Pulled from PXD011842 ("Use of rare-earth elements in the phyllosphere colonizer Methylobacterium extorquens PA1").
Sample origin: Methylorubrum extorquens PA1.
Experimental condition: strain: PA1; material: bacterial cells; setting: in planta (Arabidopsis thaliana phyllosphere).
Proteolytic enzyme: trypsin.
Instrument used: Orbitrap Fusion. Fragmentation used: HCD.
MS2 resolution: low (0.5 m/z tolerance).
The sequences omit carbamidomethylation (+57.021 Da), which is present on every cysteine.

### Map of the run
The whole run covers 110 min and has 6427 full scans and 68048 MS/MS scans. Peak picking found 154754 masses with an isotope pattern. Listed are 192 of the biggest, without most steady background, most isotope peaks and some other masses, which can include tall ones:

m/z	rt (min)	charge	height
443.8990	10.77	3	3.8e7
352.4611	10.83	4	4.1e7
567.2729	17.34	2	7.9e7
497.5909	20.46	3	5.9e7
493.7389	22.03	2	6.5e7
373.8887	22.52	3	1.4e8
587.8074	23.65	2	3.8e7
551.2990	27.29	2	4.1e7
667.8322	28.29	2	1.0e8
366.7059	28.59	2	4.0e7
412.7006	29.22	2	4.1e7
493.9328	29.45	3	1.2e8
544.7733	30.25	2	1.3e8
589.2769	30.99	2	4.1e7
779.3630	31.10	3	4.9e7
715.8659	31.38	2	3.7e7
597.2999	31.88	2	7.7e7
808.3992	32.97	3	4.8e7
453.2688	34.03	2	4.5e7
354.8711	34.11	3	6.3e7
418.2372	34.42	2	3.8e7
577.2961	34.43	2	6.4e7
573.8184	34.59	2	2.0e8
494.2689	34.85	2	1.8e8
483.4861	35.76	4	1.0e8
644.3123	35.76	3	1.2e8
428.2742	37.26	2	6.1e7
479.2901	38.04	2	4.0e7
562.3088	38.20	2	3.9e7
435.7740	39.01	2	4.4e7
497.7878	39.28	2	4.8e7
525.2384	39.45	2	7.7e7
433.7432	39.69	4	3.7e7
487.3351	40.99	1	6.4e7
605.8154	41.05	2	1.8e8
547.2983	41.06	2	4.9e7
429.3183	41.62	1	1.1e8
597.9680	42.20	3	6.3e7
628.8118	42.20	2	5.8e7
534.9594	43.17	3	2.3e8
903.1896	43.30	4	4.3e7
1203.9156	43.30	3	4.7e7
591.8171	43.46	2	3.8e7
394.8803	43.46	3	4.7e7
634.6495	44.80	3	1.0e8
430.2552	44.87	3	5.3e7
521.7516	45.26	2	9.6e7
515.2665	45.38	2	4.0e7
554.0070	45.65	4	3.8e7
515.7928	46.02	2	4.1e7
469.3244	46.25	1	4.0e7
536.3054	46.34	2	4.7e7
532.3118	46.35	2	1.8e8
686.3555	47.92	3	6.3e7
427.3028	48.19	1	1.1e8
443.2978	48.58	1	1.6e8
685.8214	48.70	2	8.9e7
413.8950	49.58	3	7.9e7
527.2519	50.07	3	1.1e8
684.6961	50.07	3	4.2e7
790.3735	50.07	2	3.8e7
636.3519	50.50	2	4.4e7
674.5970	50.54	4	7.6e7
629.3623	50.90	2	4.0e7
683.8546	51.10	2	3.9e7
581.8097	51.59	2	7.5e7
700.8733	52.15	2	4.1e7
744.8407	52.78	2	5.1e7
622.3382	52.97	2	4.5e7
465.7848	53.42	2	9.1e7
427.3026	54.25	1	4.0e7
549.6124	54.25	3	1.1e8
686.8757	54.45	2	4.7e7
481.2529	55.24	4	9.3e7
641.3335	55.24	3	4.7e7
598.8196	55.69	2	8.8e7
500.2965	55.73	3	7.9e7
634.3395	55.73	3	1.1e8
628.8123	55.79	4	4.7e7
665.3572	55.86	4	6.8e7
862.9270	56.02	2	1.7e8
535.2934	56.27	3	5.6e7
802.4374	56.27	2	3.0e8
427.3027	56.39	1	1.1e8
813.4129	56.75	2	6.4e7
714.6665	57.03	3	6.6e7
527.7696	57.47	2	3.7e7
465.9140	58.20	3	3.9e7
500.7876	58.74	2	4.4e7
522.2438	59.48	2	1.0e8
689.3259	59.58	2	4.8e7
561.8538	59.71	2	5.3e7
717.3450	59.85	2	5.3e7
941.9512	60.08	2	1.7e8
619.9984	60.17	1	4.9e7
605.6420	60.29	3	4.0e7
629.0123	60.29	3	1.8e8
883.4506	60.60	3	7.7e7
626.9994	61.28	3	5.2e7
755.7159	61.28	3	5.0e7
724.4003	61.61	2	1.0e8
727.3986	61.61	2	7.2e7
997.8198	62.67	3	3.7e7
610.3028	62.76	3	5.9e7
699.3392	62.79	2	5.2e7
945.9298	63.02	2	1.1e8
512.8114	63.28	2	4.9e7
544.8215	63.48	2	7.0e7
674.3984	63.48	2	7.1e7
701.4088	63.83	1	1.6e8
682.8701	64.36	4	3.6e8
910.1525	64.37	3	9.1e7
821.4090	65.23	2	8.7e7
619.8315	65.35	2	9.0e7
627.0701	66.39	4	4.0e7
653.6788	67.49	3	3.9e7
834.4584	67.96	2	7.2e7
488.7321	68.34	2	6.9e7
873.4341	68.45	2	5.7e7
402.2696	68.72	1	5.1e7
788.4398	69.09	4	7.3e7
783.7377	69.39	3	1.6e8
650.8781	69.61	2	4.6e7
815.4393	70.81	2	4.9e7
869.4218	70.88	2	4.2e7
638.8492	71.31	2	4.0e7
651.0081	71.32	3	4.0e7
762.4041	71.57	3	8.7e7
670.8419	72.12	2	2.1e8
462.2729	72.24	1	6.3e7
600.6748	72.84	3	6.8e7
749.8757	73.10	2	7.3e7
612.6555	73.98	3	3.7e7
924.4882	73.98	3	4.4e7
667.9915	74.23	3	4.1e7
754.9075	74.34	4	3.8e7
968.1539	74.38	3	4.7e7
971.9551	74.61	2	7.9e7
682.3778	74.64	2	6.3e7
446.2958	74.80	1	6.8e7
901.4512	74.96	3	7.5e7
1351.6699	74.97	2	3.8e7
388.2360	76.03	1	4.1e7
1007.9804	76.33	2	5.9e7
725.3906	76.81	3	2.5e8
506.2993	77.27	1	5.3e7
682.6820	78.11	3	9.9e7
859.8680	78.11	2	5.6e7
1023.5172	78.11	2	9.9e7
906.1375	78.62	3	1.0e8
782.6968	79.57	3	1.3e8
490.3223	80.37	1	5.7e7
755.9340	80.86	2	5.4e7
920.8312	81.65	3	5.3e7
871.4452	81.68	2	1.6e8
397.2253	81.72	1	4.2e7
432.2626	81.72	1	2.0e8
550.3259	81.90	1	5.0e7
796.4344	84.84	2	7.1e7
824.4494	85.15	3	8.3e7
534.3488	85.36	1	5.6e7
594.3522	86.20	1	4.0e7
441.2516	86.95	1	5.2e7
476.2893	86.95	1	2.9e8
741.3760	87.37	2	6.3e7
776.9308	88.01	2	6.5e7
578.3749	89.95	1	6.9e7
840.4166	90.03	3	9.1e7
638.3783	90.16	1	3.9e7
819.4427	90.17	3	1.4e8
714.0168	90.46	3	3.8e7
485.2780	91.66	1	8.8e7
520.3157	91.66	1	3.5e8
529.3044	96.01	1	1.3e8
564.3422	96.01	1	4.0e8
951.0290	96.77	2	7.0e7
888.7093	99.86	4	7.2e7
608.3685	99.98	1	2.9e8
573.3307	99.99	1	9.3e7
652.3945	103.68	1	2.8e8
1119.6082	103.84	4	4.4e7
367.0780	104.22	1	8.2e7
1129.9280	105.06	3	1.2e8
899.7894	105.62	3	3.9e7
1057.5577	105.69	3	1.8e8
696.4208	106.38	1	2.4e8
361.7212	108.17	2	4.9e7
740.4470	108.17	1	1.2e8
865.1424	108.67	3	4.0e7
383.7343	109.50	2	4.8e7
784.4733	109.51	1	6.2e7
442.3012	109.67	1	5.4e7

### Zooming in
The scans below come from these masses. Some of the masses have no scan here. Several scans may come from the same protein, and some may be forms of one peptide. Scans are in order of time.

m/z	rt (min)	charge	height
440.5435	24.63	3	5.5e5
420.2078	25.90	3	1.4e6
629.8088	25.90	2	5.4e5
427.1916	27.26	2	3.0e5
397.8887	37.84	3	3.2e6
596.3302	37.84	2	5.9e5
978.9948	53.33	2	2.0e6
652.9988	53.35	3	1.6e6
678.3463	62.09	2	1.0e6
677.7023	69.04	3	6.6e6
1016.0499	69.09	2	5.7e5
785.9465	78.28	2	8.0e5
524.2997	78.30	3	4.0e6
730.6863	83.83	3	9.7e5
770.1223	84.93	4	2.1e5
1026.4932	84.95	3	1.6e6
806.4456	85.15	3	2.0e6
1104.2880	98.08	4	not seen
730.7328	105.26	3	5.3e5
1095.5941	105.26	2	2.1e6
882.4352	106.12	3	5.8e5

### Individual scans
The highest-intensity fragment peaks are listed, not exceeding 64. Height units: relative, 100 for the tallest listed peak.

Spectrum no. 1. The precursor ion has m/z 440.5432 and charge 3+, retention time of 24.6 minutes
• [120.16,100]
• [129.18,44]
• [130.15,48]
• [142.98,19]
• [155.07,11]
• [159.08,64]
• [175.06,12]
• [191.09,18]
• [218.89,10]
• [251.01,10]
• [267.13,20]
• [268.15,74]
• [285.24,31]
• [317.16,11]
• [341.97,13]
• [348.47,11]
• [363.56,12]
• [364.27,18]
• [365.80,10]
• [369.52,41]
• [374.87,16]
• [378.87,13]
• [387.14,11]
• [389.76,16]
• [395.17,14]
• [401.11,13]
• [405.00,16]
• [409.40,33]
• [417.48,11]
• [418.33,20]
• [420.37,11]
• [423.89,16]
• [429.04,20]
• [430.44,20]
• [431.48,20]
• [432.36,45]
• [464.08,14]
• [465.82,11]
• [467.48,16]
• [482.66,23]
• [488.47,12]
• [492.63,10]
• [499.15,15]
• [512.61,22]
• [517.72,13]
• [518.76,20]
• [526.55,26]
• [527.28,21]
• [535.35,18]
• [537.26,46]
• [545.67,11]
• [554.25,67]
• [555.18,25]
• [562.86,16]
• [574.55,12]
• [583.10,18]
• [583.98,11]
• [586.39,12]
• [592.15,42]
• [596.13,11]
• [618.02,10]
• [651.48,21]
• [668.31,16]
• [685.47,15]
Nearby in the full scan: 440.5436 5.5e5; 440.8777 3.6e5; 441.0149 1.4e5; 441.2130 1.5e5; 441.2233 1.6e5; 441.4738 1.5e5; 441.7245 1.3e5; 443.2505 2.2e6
Annotation: nothing assigned
Peptide candidates: no confident match

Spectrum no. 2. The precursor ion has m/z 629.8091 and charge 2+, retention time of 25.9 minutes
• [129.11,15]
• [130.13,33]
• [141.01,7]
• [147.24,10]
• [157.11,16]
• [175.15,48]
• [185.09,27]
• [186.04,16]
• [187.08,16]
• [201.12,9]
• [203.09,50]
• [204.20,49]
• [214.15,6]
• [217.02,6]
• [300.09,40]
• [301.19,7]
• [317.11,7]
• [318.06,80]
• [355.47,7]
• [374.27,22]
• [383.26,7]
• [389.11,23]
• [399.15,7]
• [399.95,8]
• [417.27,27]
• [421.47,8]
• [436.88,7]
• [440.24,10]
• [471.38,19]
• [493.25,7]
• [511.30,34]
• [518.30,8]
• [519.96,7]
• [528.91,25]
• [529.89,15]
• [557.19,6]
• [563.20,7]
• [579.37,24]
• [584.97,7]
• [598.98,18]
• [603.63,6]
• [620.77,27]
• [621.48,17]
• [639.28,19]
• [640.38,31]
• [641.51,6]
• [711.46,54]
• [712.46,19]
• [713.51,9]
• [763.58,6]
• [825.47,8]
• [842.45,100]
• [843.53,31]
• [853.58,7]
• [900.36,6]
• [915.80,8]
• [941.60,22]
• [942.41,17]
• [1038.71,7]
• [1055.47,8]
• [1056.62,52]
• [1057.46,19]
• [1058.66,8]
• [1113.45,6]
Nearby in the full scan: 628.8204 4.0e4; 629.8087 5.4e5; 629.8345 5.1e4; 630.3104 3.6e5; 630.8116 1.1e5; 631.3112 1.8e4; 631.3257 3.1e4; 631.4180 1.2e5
Annotation:
147.24 → y1
204.20 → y2
317.11 → y3
374.27 → y4
511.30 → y5
640.38 → y6
711.46 → y7
842.45 → y8
941.60 → y9
471.38 → y9++
1056.62 → y10
528.91 → y10++
579.37 → y11++
203.09 → b2
318.06 → b3
417.27 → b4
1055.47 → b10
129.11 → y1-H2O
130.13 → y1-NH3
187.08 → y2-NH3
493.25 → y5-H2O
825.47 → y8-NH3
185.09 → b2-H2O
300.09 → b3-H2O
399.15 → b4-H2O
175.15 → a2
620.77 → precursor-H2O++
641.51 → y6 13C
712.46 → y7 13C
843.53 → y8 13C
1057.46 → y10 13C
Peptide candidates:
1) TTDVMAEHGIGK | 0.99

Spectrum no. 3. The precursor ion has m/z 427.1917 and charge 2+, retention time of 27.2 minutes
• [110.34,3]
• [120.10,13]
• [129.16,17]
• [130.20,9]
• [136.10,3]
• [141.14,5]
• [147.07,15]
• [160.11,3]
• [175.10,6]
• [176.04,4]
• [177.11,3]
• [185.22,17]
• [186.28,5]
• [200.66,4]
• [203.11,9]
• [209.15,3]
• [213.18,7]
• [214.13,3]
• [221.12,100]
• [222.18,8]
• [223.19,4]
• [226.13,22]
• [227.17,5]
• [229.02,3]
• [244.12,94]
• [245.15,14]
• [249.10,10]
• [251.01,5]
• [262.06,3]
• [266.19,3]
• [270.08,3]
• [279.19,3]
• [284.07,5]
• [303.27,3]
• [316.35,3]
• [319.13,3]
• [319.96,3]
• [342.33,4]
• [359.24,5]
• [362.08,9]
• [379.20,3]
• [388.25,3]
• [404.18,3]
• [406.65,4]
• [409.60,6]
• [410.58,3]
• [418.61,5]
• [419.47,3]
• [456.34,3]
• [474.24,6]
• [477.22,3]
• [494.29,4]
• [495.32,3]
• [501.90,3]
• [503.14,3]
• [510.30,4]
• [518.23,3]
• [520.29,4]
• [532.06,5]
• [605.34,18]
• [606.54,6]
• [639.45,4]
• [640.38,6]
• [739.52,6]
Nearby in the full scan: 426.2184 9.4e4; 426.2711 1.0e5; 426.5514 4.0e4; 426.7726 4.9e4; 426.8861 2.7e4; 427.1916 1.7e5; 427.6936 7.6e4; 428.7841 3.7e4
Annotation:
147.07 → y1
244.12 → y2
359.24 → y3
474.24 → y4
605.34 → y5
249.10 → b2
129.16 → y1-H2O
226.13 → y2-H2O
362.08 → b3-H2O
477.22 → b4-H2O
221.12 → a2
120.10 → F immonium
Peptide candidates:
1) TFMDDPK | 0.99

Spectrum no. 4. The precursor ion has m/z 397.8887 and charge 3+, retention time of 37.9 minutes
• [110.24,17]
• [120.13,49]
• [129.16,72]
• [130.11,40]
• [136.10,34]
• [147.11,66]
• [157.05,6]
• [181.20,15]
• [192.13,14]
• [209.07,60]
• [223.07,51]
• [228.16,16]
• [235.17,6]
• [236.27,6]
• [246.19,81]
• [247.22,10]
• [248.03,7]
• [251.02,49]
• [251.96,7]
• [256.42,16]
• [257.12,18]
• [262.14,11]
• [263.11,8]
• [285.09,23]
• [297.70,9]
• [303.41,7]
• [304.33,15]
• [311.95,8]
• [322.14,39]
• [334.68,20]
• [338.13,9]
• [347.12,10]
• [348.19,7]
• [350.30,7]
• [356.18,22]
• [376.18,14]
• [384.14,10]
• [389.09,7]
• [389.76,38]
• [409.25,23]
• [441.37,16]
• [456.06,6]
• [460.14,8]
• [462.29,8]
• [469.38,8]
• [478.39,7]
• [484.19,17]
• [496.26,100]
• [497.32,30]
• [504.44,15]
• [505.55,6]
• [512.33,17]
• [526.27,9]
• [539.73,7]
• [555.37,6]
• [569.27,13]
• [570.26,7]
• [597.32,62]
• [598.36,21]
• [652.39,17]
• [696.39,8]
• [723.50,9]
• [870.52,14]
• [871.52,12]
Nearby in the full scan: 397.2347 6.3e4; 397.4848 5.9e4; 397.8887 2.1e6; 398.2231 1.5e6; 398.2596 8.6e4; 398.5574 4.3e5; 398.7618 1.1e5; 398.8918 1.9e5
Annotation:
147.11 → y1
246.19 → y2
409.25 → y3
496.26 → y4
652.39 → y6
723.50 → y7
870.52 → y8
504.44 → y9++
539.73 → y10++
322.14 → b3
469.38 → b4
235.17 → b4++
597.32 → b6
696.39 → b7
129.16 → y1-H2O
228.16 → y2-H2O
478.39 → y4-H2O
157.05 → a2
120.13 → F immonium
136.10 → Y immonium
497.32 → y4 13C
598.36 → b6 13C
Peptide candidates:
1) LAHFAGVSYVK | 0.99

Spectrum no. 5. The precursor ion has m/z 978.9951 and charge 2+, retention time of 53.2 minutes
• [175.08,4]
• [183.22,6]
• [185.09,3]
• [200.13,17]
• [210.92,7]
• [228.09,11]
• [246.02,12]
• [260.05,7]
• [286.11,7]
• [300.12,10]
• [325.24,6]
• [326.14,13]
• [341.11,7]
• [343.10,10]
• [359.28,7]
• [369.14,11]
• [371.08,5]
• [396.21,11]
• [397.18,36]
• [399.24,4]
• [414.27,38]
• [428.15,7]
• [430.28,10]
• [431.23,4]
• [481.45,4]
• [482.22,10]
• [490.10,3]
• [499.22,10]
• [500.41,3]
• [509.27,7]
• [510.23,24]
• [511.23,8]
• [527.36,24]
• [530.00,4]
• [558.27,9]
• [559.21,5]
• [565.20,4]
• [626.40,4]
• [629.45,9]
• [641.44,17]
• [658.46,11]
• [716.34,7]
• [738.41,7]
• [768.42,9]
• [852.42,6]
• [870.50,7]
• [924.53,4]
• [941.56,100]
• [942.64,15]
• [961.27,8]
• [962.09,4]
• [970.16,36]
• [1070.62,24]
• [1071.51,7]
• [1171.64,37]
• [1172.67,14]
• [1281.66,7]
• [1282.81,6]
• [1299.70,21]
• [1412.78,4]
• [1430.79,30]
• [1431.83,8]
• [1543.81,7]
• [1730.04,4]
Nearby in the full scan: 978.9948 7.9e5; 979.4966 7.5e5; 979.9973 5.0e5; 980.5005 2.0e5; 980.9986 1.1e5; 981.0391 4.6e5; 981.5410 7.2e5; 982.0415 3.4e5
Annotation:
175.08 → y1
246.02 → y2
359.28 → y3
430.28 → y4
558.27 → y5
629.45 → y6
941.56 → y9
1070.62 → y10
1171.64 → y11
1299.70 → y12
1430.79 → y13
1543.81 → y14
1730.04 → y16
228.09 → b2
343.10 → b3
414.27 → b4
527.36 → b5
658.46 → b6
924.53 → y9-NH3
1281.66 → y12-H2O
1412.78 → y13-H2O
325.24 → b3-H2O
326.14 → b3-NH3
396.21 → b4-H2O
397.18 → b4-NH3
509.27 → b5-H2O
510.23 → b5-NH3
768.42 → b7-H2O
870.50 → b8-NH3
200.13 → a2
499.22 → a5
641.44 → b6-NH3 or y12-H2O++
970.16 → precursor-H2O++
511.23 → b5-NH3 13C
942.64 → y9 13C
1071.51 → y10 13C
1172.67 → y11 13C
1282.81 → y12-H2O 13C
1431.83 → y13 13C
Peptide candidates:
1) QVDAIMQTEPQSAQAIAR | 0.99

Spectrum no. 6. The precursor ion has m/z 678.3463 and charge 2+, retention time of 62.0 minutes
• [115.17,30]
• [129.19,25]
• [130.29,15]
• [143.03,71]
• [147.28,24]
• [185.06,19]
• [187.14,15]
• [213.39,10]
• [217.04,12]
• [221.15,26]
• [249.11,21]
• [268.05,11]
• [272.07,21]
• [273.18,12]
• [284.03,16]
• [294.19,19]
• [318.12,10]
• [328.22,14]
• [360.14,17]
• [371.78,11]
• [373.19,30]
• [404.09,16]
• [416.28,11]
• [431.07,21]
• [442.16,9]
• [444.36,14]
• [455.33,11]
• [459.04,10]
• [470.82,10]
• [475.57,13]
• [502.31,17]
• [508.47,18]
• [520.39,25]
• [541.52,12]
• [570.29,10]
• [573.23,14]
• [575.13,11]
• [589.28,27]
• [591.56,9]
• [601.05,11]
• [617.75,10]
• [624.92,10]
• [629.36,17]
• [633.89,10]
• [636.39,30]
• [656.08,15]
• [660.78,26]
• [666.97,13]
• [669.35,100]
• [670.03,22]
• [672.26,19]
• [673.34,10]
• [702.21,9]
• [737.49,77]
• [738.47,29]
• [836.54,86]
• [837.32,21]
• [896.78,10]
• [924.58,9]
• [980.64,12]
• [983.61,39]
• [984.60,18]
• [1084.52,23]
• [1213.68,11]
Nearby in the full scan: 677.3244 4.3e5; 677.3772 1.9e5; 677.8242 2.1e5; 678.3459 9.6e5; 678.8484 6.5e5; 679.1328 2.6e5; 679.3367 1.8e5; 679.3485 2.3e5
Annotation:
147.28 → y1
294.19 → y2
508.47 → y4
636.39 → y5
737.49 → y6
836.54 → y7
983.61 → y8
1084.52 → y9
1213.68 → y10
143.03 → b2
272.07 → b3
373.19 → b4
520.39 → b5
129.19 → y1-H2O
502.31 → b5-H2O
115.17 → a2
669.35 → precursor-H2O++
738.47 → y6 13C
984.60 → y8 13C
Peptide candidates:
1) AAETFVTQDVFK | 0.99

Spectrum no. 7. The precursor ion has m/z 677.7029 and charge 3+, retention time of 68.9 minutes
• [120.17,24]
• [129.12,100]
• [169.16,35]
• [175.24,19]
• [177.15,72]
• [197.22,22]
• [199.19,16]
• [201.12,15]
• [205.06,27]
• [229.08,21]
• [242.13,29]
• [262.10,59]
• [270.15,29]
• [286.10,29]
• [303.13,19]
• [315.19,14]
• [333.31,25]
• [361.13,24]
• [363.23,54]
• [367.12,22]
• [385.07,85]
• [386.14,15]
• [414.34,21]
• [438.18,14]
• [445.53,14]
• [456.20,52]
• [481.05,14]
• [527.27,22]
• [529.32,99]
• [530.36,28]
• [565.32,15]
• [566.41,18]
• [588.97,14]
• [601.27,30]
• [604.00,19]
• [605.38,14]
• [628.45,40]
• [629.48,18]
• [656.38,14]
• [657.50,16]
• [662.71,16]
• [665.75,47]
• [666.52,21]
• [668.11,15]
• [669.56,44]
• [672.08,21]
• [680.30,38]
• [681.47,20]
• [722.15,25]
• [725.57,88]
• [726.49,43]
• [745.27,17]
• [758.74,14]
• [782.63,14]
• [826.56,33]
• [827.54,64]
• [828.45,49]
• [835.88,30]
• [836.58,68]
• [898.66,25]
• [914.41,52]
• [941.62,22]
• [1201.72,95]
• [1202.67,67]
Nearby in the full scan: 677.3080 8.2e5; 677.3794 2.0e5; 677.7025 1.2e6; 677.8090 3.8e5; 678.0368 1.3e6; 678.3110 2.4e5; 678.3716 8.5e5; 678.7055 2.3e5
Annotation:
175.24 → y1
385.07 → y3
529.32 → y5
628.45 → y6
725.57 → y7
826.56 → y8
941.62 → y9
1201.72 → y11
601.27 → y11++
665.75 → y12++
722.15 → y13++
835.88 → y15++
914.41 → y17++
205.06 → b2
262.10 → b3
361.13 → b4
177.15 → a2
672.08 → precursor-H2O+++
120.17 → F immonium
386.14 → y3 13C
530.36 → y5 13C
629.48 → y6 13C
726.49 → y7 13C
1202.67 → y11 13C
Peptide candidates:
1) GFGVEVIKPYDTPVGSPIR | 0.99

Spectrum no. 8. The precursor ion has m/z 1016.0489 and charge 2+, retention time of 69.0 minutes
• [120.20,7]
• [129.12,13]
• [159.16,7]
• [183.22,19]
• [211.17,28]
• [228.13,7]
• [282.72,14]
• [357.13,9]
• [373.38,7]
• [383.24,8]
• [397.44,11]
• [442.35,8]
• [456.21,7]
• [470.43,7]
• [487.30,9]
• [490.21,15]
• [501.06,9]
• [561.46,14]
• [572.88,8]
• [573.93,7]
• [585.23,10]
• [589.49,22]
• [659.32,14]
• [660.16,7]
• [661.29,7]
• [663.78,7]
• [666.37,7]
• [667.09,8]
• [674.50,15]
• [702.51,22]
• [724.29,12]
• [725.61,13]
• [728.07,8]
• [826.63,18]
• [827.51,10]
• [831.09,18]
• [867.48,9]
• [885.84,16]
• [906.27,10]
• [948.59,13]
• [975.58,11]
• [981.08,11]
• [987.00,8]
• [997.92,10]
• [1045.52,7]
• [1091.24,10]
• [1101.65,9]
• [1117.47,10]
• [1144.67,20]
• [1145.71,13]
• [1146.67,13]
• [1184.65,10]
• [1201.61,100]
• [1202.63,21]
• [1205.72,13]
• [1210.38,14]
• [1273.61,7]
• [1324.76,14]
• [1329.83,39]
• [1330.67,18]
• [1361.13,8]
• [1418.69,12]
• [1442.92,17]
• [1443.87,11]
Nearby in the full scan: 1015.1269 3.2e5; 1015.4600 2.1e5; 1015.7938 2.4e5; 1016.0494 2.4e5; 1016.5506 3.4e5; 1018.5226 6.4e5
The same neutral mass as scan 7, at another charge and at about the same time. Recurring here: scan 7's y7, y8 and y11.
Annotation:
725.61 → y7
826.63 → y8
1201.61 → y11
1329.83 → y12
1442.92 → y13
885.84 → y16++
490.21 → b5
589.49 → b6
702.51 → b7
1205.72 → b11
1184.65 → y11-NH3
561.46 → a6
674.50 → a7
120.20 → F immonium
827.51 → y8 13C
1202.63 → y11 13C
1330.67 → y12 13C
1443.87 → y13 13C
Peptide candidates:
1) GFGVEVIKPYDTPVGSPIR | 0.90

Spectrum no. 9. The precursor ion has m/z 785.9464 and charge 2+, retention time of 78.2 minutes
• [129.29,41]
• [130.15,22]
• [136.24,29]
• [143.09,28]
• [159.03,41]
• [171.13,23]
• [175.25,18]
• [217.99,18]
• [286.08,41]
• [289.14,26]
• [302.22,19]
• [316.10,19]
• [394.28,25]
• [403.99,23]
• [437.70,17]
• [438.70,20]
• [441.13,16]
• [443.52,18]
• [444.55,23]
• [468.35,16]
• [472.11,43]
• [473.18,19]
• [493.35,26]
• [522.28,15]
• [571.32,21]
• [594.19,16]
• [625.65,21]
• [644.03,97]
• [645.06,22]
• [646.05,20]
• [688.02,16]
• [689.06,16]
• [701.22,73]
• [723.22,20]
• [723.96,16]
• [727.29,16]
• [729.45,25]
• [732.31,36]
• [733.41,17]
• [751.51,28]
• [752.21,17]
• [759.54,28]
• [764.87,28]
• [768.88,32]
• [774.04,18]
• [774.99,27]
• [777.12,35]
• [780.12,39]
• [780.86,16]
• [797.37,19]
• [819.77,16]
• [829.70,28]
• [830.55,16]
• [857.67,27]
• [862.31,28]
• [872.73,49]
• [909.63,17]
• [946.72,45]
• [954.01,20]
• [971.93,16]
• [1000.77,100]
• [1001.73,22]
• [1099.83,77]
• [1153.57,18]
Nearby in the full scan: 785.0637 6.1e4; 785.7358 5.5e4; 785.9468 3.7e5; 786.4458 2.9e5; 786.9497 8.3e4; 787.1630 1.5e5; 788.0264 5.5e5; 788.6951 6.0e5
Annotation:
217.99 → y2
289.14 → y3
759.54 → y7
872.73 → y8
1000.77 → y9
1099.83 → y10
701.22 → y12++
171.13 → b2
286.08 → b3
472.11 → b4
571.32 → b5
1153.57 → b10
909.63 → b8-H2O
143.09 → a2
777.12 → precursor-H2O++
159.03 → W immonium
1001.73 → y9 13C
Peptide candidates:
1) AVDWVKLDLLEAAK | 0.99

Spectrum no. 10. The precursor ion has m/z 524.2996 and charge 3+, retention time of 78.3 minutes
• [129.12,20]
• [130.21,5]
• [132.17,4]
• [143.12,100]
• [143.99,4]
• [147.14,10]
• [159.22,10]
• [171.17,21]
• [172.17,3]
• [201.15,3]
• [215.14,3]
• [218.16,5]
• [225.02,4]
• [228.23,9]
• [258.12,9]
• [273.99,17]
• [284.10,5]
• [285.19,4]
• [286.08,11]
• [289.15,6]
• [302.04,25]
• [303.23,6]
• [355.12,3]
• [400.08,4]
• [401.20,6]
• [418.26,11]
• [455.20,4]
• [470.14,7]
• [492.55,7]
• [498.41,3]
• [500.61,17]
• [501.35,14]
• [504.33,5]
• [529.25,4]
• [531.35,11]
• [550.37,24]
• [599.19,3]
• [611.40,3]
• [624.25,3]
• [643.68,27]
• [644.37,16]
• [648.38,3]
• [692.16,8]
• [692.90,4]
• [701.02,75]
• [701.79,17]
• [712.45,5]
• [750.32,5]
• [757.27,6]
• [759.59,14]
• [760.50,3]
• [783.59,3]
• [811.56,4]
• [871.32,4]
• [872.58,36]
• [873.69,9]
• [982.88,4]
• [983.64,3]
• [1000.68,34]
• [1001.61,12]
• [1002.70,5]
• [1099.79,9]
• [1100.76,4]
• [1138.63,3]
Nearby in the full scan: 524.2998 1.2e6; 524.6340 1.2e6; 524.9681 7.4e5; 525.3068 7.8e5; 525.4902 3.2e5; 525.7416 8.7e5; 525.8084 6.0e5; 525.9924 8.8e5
The same neutral mass as scan 9, at another charge and at about the same time. The peaks in common include that scan's b3, y2, y3, y7, y8, y9, y10 and y12++.
Annotation:
147.14 → y1
218.16 → y2
289.15 → y3
418.26 → y4
531.35 → y5
644.37 → y6
759.59 → y7
872.58 → y8
1000.68 → y9
1099.79 → y10
550.37 → y10++
643.68 → y11++
701.02 → y12++
171.17 → b2
286.08 → b3
129.12 → y1-H2O
201.15 → y2-NH3
401.20 → y4-NH3
143.12 → a2
258.12 → a3
500.61 → y13+++ or y9++
159.22 → W immonium
760.50 → y7 13C
873.69 → y8 13C
1001.61 → y9 13C
1100.76 → y10 13C
Peptide candidates:
1) AVDWVKLDLLEAAK | 0.99

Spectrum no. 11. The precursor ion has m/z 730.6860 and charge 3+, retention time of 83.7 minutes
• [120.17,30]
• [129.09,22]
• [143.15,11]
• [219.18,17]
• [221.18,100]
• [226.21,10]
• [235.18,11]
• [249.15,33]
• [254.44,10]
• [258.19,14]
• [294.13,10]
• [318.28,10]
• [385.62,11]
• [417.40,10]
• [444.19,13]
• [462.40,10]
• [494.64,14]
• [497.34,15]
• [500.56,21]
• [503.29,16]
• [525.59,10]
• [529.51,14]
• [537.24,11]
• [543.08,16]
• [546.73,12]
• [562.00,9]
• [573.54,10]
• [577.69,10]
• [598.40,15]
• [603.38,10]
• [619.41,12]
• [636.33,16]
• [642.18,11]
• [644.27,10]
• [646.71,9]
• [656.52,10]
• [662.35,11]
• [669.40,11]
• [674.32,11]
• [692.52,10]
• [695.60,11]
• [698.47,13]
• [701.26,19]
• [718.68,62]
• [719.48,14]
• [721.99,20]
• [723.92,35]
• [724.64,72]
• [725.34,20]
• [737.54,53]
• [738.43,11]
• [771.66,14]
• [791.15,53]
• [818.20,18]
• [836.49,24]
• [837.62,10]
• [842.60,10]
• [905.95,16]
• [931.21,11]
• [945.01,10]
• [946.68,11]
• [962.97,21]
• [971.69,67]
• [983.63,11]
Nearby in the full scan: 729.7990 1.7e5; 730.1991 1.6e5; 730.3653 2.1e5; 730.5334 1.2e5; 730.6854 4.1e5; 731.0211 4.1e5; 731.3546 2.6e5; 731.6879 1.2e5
Compared with scan 6, the neutral mass is about 834.36 Da heavier. Recurring here: scan 6's y2, y5, y6, y7 and y8.
Annotation:
294.13 → y2
636.33 → y5
737.54 → y6
836.49 → y7
983.63 → y8
543.08 → y9++
791.15 → y14++
905.95 → y16++
971.69 → y17++
249.15 → b2
129.09 → y1-H2O
221.18 → a2
724.64 → precursor-H2O+++
120.17 → F immonium
738.43 → y6 13C
837.62 → y7 13C
Peptide candidates:
1) TFMDDPKAAETFVTQDVFK | 0.99

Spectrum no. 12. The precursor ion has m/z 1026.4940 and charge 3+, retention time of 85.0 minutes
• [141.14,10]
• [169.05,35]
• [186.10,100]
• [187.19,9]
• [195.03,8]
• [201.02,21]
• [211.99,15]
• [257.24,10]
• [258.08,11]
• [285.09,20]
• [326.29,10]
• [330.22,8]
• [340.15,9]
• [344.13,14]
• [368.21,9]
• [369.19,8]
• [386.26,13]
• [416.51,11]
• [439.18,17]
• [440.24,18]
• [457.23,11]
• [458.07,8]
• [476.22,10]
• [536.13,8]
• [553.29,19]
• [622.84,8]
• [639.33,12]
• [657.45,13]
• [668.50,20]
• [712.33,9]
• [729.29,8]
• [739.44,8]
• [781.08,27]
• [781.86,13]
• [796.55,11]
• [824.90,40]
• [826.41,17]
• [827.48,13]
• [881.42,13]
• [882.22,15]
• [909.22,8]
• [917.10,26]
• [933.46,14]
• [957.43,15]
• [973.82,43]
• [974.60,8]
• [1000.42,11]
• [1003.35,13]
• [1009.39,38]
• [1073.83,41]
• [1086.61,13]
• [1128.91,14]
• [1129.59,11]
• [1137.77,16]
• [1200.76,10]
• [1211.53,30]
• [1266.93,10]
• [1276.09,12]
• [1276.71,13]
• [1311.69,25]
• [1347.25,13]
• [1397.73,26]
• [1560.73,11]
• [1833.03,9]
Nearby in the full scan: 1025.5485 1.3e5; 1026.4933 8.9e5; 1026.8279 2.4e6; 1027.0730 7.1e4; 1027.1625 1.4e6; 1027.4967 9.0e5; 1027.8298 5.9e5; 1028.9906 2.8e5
Annotation:
553.29 → y4
739.44 → y6
826.41 → y7
957.43 → y8
1086.61 → y9
1560.73 → y13
781.08 → y13++
881.42 → y15++
917.10 → y16++
973.82 → y17++
1009.39 → y18++
1073.83 → y19++
1137.77 → y20++
1211.53 → y21++
1276.09 → y22++
186.10 → b2
285.09 → b3
386.26 → b4
457.23 → b5
657.45 → b7
169.05 → b2-NH3
368.21 → b4-H2O
439.18 → b5-H2O
440.24 → b5-NH3
639.33 → b7-H2O
257.24 → a3
Peptide candidates:
1) GQVTAAEFQEALANSPYTLEMSADHIQR | 0.99

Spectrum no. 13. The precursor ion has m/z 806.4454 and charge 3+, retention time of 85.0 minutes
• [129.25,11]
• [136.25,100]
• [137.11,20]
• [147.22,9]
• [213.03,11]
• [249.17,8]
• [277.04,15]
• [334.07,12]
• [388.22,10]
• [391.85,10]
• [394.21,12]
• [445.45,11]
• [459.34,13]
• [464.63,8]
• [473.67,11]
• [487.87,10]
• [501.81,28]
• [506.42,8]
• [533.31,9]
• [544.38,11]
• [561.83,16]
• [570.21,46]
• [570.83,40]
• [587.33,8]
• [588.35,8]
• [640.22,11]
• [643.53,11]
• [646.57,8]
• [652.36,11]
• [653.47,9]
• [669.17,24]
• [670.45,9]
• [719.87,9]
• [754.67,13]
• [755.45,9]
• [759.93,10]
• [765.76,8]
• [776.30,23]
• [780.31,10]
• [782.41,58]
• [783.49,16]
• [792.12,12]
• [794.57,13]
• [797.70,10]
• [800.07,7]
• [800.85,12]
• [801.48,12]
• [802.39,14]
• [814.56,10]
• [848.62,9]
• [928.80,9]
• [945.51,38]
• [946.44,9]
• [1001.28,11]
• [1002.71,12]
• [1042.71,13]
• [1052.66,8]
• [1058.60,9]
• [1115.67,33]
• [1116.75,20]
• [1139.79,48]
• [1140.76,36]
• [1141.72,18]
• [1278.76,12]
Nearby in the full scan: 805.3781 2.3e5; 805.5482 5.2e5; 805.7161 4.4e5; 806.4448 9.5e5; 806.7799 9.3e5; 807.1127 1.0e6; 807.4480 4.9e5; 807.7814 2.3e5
Annotation:
147.22 → y1
388.22 → y3
814.56 → y7
464.63 → y8++
1042.71 → y9
1139.79 → y10
570.21 → y10++
782.41 → b7
391.85 → b7++
945.51 → b8
1058.60 → b9
1115.67 → b10
1278.76 → b11
640.22 → b11++
802.39 → b14++
800.85 → precursor-H2O+++
136.25 → Y immonium
783.49 → b7 13C
946.44 → b8 13C
1116.75 → b10 13C
1140.76 → y10 13C
Peptide candidates:
1) ARDVNLIYLGYPDLNQALLQK | 0.99

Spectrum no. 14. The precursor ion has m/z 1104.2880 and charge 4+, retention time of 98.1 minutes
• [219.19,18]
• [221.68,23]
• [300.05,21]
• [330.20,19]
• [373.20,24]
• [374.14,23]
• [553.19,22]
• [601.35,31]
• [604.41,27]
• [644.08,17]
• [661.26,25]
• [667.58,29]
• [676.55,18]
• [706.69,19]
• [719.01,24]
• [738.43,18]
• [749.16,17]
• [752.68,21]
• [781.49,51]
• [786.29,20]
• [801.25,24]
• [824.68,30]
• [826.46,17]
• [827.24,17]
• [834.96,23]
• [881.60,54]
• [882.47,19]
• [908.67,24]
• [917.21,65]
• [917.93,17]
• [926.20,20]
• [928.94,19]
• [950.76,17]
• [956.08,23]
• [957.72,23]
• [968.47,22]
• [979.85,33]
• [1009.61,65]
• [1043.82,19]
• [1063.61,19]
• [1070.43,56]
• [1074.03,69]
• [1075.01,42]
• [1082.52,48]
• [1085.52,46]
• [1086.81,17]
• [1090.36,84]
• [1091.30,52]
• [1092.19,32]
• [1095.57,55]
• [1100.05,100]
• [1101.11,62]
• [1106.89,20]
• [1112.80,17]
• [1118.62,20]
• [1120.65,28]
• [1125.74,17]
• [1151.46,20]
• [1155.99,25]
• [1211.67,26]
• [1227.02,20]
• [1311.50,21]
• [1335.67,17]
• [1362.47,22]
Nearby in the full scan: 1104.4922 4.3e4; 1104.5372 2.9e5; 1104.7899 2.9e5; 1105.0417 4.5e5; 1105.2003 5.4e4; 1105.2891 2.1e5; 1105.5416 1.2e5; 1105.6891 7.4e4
Compared with scan 12, this peptide measures about 1336.66 Da heavier. The peaks in common include scan 12's y4, y7, y15++ and y16++.
Annotation:
553.19 → y4
826.46 → y7
824.68 → y14++
881.60 → y15++
917.21 → y16++
1311.50 → y23++
1151.46 → y31+++
373.20 → b4
601.35 → b6-H2O
1100.05 → precursor-H2O++++
Peptide candidates:
1) AAETFVTQDVFKGQVTAAEFQEALANSPYTLEMSADHIQR | 0.85

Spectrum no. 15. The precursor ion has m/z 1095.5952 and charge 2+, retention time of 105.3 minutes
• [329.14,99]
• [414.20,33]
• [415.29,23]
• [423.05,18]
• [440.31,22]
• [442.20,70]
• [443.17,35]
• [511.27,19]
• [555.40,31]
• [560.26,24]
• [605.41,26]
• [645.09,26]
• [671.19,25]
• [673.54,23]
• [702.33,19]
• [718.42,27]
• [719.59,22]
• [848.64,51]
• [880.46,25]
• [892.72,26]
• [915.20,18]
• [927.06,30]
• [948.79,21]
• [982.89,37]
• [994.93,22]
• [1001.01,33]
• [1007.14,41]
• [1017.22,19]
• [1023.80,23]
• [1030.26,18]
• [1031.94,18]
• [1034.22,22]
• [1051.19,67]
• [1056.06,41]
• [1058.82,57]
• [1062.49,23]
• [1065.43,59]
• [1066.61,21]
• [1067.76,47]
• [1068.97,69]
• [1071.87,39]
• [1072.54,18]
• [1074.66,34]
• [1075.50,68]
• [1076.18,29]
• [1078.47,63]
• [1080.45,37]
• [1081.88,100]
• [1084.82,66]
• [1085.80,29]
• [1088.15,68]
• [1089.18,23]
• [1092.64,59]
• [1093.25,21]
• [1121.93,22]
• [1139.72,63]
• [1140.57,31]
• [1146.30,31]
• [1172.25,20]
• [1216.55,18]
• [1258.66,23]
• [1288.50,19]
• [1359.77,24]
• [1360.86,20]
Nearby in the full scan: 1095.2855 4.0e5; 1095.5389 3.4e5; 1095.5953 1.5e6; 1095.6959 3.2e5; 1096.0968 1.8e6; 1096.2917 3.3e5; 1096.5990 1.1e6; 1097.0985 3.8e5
Compared with scan 13, the neutral mass is about 227.14 Da lighter. The peaks in common include scan 13's y10. Shifted by that mass: that scan's b7 to 555.40 (b5 here), b8 to 718.42 (b6 here).
Annotation:
1139.72 → y10
1359.77 → y12
329.14 → b3
442.20 → b4
555.40 → b5
718.42 → b6
1140.57 → y10 13C
1360.86 → y12 13C
Peptide candidates:
1) DVNLIYLGYPDLNQALLQK | 0.90

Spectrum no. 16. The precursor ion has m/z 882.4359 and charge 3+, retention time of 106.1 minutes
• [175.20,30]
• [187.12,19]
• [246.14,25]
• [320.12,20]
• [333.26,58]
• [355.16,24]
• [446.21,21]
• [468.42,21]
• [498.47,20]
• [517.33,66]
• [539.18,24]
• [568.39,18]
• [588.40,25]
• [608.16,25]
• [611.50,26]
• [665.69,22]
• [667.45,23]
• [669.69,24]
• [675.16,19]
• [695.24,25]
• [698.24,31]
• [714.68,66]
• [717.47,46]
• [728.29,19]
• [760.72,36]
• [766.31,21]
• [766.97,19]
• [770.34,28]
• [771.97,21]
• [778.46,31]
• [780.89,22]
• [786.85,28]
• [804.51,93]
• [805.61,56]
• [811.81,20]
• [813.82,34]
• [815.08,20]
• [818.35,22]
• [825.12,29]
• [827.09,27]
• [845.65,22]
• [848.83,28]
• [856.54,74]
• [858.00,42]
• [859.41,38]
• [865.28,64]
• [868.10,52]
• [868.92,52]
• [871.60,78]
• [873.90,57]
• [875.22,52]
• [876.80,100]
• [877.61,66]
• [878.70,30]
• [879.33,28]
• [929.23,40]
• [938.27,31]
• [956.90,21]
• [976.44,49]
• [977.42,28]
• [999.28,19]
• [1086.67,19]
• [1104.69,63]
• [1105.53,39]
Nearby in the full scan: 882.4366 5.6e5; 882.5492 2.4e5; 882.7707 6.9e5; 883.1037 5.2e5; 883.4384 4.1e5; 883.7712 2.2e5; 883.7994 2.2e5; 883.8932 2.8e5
Annotation:
175.20 → y1
246.14 → y2
333.26 → y3
446.21 → y4
517.33 → y5
588.40 → y6
717.47 → y7
804.51 → y8
976.44 → y10
1104.69 → y12
780.89 → y16++
1086.67 → y12-H2O
876.80 → precursor-H2O+++
805.61 → y8 13C
977.42 → y10 13C
1105.53 → y12 13C
Peptide candidates:
1) GPDIMQAMLAGELDVGATASEAAISAR | 0.90

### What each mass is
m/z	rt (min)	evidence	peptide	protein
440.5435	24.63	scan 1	unknown	-
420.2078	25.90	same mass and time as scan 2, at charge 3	TTDVMAEHGIGK	ABC transporter substrate-binding protein (A0A1S1P7X0)
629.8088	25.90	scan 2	TTDVMAEHGIGK	ABC transporter substrate-binding protein (A0A1S1P7X0)
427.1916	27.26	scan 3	TFMDDPK	ABC transporter substrate-binding protein (A0A1S1P7X0)
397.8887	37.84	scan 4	LAHFAGVSYVK	ABC transporter substrate-binding protein (A0A1S1P7X0)
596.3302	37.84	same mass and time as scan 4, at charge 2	LAHFAGVSYVK	ABC transporter substrate-binding protein (A0A1S1P7X0)
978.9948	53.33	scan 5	QVDAIMQTEPQSAQAIAR	ABC transporter substrate-binding protein (A0A1S1P7X0)
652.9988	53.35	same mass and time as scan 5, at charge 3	QVDAIMQTEPQSAQAIAR	ABC transporter substrate-binding protein (A0A1S1P7X0)
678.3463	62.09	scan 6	AAETFVTQDVFK	ABC transporter substrate-binding protein (A0A1S1P7X0)
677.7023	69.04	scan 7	GFGVEVIKPYDTPVGSPIR	ABC transporter substrate-binding protein (A0A1S1P7X0)
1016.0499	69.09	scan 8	GFGVEVIKPYDTPVGSPIR	ABC transporter substrate-binding protein (A0A1S1P7X0)
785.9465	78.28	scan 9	AVDWVKLDLLEAAK	ABC transporter substrate-binding protein (A0A1S1P7X0)
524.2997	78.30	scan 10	AVDWVKLDLLEAAK	ABC transporter substrate-binding protein (A0A1S1P7X0)
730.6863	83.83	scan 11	TFMDDPKAAETFVTQDVFK	ABC transporter substrate-binding protein (A0A1S1P7X0)
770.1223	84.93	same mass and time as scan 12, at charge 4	GQVTAAEFQEALANSPYTLEMSADHIQR	ABC transporter substrate-binding protein (A0A1S1P7X0)
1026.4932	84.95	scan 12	GQVTAAEFQEALANSPYTLEMSADHIQR	ABC transporter substrate-binding protein (A0A1S1P7X0)
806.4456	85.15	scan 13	ARDVNLIYLGYPDLNQALLQK	ABC transporter substrate-binding protein (A0A1S1P7X0)
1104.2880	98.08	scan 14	AAETFVTQDVFKGQVTAAEFQEALANSPYTLEMSADHIQR	ABC transporter substrate-binding protein (A0A1S1P7X0)
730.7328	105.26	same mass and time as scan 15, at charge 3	DVNLIYLGYPDLNQALLQK	ABC transporter substrate-binding protein (A0A1S1P7X0)
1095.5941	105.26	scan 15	DVNLIYLGYPDLNQALLQK	ABC transporter substrate-binding protein (A0A1S1P7X0)
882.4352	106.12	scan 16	GPDIMQAMLAGELDVGATASEAAISAR	ABC transporter substrate-binding protein (A0A1S1P7X0)

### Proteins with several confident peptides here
- Scans 2, 3, 4, 5, 6, 7, 8, 9, 10, 11, 12, 13, 14, 15 and 16: 13 peptides of ABC transporter substrate-binding protein (BK022_06645, A0A1S1P7X0, Methylorubrum extorquens). These scans cover residues 41-51, 69-95, 156-213, 242-300 and 307-320 of its 326 residues.